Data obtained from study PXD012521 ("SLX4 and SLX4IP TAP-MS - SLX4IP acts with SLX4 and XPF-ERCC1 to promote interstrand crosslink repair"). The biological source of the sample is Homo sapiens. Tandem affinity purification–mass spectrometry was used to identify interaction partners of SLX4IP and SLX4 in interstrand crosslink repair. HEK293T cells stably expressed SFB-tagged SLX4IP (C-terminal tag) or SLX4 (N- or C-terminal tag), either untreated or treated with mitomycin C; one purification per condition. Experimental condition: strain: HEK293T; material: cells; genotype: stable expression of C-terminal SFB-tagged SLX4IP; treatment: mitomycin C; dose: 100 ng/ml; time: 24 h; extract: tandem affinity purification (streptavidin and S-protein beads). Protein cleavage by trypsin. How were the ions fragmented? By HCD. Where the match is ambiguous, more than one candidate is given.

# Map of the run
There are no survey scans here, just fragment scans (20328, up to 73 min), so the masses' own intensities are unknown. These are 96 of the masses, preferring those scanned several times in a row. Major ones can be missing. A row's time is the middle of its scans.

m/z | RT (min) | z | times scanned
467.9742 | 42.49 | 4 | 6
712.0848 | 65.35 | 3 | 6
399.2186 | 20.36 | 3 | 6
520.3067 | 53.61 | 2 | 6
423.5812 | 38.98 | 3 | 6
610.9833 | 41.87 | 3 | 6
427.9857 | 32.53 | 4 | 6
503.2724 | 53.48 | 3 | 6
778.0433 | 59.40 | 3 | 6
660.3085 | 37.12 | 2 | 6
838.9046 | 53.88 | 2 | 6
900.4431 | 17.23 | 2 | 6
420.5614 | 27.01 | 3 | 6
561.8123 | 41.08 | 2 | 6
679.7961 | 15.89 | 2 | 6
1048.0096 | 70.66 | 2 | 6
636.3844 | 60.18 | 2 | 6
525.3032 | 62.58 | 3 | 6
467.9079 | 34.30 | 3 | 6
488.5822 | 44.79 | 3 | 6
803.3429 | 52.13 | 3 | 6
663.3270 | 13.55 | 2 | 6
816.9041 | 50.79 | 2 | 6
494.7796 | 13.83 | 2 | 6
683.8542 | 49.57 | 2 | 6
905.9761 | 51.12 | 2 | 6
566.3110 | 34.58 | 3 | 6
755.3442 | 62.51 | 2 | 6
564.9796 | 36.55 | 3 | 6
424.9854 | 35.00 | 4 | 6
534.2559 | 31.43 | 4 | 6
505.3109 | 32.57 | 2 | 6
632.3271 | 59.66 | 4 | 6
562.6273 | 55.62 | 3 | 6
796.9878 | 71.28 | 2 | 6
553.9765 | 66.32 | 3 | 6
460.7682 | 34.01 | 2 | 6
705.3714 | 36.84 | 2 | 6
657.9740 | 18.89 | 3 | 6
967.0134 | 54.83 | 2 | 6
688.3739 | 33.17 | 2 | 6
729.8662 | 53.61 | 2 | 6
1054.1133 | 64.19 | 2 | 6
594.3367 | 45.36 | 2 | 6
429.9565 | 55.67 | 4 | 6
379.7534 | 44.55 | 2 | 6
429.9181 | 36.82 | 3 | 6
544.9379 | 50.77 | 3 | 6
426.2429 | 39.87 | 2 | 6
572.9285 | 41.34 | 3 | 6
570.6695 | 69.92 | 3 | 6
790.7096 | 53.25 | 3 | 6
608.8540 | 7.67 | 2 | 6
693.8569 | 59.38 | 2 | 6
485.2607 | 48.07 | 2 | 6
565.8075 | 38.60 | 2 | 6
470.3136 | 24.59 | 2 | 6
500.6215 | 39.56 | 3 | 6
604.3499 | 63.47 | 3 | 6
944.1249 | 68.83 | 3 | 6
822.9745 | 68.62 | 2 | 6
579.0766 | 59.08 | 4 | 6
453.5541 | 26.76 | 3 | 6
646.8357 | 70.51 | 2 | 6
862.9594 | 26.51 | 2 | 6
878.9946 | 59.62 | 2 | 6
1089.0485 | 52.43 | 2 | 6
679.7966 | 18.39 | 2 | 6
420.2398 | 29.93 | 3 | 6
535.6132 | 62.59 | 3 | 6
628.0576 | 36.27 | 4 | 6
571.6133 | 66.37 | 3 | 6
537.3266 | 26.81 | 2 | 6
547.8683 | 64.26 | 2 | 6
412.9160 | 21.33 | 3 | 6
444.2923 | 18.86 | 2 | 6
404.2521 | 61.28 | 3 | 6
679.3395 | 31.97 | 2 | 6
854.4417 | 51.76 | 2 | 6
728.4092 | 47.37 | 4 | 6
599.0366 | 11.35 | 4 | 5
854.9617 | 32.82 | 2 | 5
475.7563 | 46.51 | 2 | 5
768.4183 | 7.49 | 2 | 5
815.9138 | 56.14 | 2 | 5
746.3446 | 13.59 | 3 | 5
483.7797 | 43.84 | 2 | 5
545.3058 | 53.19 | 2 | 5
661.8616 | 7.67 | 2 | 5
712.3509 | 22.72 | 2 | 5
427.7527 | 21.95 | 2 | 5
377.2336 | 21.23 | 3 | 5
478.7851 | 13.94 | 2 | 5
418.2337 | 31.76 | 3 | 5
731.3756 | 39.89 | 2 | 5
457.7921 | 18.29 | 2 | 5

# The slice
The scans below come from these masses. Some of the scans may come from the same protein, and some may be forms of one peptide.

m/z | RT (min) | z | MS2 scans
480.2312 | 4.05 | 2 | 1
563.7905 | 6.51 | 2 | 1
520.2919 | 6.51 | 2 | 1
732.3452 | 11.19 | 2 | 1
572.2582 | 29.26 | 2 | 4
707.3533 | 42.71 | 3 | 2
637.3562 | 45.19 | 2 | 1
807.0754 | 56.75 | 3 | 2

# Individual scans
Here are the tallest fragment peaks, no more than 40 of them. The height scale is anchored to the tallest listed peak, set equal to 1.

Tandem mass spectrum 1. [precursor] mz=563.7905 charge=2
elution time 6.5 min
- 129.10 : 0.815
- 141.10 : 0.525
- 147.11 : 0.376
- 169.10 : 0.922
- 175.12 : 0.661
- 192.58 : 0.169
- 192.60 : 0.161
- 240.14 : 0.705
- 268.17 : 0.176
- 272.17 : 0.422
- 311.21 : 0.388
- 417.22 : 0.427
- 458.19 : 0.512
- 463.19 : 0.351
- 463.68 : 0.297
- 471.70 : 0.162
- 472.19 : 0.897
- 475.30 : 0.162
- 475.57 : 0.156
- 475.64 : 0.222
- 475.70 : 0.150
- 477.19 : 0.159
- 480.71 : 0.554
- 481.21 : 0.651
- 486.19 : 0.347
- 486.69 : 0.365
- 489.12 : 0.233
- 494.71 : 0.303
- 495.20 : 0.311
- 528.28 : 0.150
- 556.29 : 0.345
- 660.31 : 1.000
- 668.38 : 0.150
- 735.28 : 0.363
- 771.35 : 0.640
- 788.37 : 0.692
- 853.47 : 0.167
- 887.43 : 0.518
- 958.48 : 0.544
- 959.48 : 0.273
Identified fragments:
mz,ion
175.12,y1 +R
417.22,y3 +NQ
660.31,y6 +GAD
788.37,y7 +Q
887.43,y8 +V
958.48,y9 +A
169.10,b2 +AP
240.14,b3 +A
771.35,y7-NH3
141.10,a2
268.17,PAV internal
Possible peptides:
1. APAVQGADNQR (0.99)
From: Coiled-coil domain-containing protein 8 (CCDC8, Q9H0W5)

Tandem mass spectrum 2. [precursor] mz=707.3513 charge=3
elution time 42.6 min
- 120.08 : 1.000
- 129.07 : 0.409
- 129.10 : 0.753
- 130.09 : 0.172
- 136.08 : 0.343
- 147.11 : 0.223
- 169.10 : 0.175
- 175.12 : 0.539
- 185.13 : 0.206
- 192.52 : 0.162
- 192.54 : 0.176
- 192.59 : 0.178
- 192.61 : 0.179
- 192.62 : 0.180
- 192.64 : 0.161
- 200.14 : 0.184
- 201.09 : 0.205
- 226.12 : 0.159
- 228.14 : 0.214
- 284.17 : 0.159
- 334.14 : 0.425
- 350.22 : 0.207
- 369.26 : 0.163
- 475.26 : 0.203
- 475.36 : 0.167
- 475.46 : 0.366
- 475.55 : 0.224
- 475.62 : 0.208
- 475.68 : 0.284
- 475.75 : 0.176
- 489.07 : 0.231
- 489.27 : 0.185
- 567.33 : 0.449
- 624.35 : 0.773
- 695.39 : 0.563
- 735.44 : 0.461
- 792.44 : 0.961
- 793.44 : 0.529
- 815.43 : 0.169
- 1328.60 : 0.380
Identified fragments:
mz,ion
175.12,y1 +R
567.33,y5
284.17,y5++
624.35,y6 +G
695.39,y7 +A
792.44,y8 +P
1328.60,b12
129.07,AG internal
169.10,AP internal
201.09,EA internal
226.12,PAG internal
120.08,imm(F)
136.08,imm(Y)
Possible peptides:
1. GSFEAPRYEGSFPAGPPPTR (0.90)
From: LIM domain-containing protein ajuba (AJUBA, Q96IF1)

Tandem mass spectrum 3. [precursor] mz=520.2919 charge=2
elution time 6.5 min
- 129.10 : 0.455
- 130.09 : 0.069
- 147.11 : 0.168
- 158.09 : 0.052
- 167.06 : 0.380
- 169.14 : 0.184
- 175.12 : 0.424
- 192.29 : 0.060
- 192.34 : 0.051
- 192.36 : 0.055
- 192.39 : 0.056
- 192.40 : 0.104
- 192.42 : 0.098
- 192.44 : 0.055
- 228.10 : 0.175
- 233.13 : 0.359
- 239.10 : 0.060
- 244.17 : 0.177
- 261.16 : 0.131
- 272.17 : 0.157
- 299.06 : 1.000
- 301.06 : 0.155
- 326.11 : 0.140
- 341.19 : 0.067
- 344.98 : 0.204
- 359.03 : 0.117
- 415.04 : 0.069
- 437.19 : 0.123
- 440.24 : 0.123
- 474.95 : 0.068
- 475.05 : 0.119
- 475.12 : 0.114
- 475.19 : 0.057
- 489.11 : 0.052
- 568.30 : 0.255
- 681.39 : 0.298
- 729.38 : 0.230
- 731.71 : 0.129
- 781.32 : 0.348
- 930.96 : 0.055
Identified fragments:
mz,ion
175.12,y1 +R
440.24,y3 +HQ
568.30,y4 +Q
681.39,y5 +I
158.09,y1-NH3
228.10,b3-H2O
341.19,b4-H2O
Possible peptides:
1. GSTLIQHQR (0.99)
From: Zinc finger protein 768 (ZNF768, Q9H5H4) (or a close relative)

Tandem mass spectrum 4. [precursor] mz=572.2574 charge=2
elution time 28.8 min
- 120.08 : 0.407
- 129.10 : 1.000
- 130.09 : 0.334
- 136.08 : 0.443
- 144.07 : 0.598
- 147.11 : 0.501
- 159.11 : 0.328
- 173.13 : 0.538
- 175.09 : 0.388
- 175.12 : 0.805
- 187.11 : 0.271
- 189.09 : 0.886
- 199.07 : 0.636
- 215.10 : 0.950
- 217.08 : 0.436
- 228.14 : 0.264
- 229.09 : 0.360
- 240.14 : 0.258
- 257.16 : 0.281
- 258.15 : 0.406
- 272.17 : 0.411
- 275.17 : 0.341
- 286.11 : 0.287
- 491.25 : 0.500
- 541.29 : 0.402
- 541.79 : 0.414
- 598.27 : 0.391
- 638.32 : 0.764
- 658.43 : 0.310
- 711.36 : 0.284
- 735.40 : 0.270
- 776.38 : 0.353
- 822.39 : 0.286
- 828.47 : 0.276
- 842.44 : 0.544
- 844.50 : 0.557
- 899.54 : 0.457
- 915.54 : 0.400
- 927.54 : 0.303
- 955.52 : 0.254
Identified fragments: no ion series assigned
Possible peptides: not identified

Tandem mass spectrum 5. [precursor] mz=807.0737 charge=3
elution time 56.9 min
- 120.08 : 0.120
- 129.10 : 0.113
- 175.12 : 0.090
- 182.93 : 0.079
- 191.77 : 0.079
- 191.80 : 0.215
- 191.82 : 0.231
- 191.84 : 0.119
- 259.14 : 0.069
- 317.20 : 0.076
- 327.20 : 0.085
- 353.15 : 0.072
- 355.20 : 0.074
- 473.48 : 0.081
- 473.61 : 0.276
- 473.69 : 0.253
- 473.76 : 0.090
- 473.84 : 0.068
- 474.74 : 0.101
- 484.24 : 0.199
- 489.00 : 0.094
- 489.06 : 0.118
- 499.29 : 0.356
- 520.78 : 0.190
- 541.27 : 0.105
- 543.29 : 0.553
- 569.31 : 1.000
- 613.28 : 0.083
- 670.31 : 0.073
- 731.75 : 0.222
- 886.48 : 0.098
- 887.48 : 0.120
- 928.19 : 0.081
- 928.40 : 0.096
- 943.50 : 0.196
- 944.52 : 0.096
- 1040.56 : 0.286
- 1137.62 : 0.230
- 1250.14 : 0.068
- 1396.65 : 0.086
Identified fragments:
mz,ion
175.12,y1 +R
317.20,y3 +AA
543.29,y5 +PE
886.48,y8 +PFV
943.50,y9 +G
1040.56,y10 +P
520.78,y10++
1137.62,y11 +P
569.31,y11++
541.27,b6
670.31,b7 +E
353.15,b4-H2O
355.20,PSGI internal
484.24,PSGIE internal
613.28,PSGLEE internal
120.08,imm(F)
Possible peptides:
1. GEPSGIEPSGLEEPPGPFVPEAAR (0.90)
From: LIM domain-containing protein ajuba (AJUBA, Q96IF1)

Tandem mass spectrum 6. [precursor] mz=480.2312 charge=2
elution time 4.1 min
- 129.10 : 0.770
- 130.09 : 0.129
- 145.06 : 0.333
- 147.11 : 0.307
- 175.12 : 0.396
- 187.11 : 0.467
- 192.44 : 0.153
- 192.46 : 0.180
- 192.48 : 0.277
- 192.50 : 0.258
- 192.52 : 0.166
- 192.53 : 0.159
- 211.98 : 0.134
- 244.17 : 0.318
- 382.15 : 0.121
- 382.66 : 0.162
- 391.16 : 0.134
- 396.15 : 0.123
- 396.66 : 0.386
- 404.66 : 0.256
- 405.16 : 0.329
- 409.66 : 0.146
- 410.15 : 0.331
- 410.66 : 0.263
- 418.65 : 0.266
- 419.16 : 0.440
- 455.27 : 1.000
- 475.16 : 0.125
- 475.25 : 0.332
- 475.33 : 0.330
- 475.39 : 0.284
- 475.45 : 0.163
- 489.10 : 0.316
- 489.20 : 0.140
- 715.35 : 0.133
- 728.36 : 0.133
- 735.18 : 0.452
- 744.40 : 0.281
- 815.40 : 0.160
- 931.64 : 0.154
Identified fragments:
mz,ion
147.11,y1 +K
455.27,y5
728.36,y8 +DGT
815.40,y9 +S
145.06,b2 +SG
129.10,y1-H2O
130.09,y1-NH3
187.11,y2-NH3
Possible peptides:
1. SGSDGTPGPGK (0.90)
From: LIM domain-containing protein ajuba (AJUBA, Q96IF1)

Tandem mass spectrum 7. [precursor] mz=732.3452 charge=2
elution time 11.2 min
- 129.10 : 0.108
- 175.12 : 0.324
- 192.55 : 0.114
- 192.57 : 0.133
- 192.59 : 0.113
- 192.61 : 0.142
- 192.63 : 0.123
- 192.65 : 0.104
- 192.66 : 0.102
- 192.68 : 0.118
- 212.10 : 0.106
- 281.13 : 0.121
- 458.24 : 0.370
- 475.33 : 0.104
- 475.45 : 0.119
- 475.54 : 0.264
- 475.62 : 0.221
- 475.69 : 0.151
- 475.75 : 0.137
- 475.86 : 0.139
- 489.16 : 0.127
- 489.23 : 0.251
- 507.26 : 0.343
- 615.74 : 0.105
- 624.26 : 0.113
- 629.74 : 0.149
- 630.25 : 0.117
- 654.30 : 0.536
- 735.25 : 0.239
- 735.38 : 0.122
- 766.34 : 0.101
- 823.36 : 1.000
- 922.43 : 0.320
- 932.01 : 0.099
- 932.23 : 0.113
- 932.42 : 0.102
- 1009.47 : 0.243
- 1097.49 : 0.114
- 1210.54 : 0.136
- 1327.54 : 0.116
Identified fragments:
mz,ion
175.12,y1 +R
507.26,y5
766.34,y8 +SGD
823.36,y9 +G
922.43,y10 +V
1009.47,y11 +S
1210.54,y14 +GGS
654.30,y15++ +P
129.10,a2
212.10,GPG internal
Possible peptides:
1. VGPGGSSVGSGDASSSR (0.99)
From: E3 ubiquitin-protein ligase TRIM41 (TRIM41, Q8WV44)

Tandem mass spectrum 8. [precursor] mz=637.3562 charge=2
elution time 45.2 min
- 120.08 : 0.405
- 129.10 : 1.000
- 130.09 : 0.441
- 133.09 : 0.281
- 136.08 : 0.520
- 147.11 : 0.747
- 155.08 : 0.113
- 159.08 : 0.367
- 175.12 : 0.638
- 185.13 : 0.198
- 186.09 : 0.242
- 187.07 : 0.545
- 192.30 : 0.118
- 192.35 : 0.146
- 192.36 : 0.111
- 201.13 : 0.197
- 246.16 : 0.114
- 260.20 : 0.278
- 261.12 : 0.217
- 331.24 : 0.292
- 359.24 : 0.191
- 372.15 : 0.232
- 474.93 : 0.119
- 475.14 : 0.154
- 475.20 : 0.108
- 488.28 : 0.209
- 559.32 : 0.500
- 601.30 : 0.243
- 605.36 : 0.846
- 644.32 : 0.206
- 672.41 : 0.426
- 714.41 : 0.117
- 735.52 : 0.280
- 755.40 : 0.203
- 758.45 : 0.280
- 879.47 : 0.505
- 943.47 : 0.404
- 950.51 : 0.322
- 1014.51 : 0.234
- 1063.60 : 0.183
Identified fragments:
mz,ion
147.11,y1 +K
260.20,y2 +L
331.24,y3 +A
644.32,b5
943.47,b8 +LAD
1014.51,b9 +A
129.10,y1-H2O
130.09,y1-NH3
879.47,b8-CH4SO
950.51,b9-CH4SO
1063.60,b10-CH4SO
605.36,precursor-CH4SO++
Possible peptides:
1. (fo)-VRM(ox)NVLADALK (0.30)
From: Small ribosomal subunit protein uS8 (RPS15A, P62244), if the peptide is right

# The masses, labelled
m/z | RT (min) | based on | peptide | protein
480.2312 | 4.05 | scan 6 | SGSDGTPGPGK | AJUBA
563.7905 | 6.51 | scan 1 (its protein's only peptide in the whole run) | APAVQGADNQR | CCDC8 (rests on one peptide)
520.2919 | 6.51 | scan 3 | GSTLIQHQR | ZNF768 (or a close relative)
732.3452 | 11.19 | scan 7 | VGPGGSSVGSGDASSSR | TRIM41
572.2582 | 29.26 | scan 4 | no label | -
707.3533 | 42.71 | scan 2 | GSFEAPRYEGSFPAGPPPTR | AJUBA
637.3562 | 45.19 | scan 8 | (fo)-VRM(ox)NVLADALK (only a guess) | RPS15A, if the peptide is right
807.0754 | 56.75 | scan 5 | GEPSGIEPSGLEEPPGPFVPEAAR | AJUBA

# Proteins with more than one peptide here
- Scans 2, 5 and 6: 3 peptides of LIM domain-containing protein ajuba (AJUBA, Q96IF1). These scans cover residues 25-35, 78-97 and 299-322 of its 538 residues.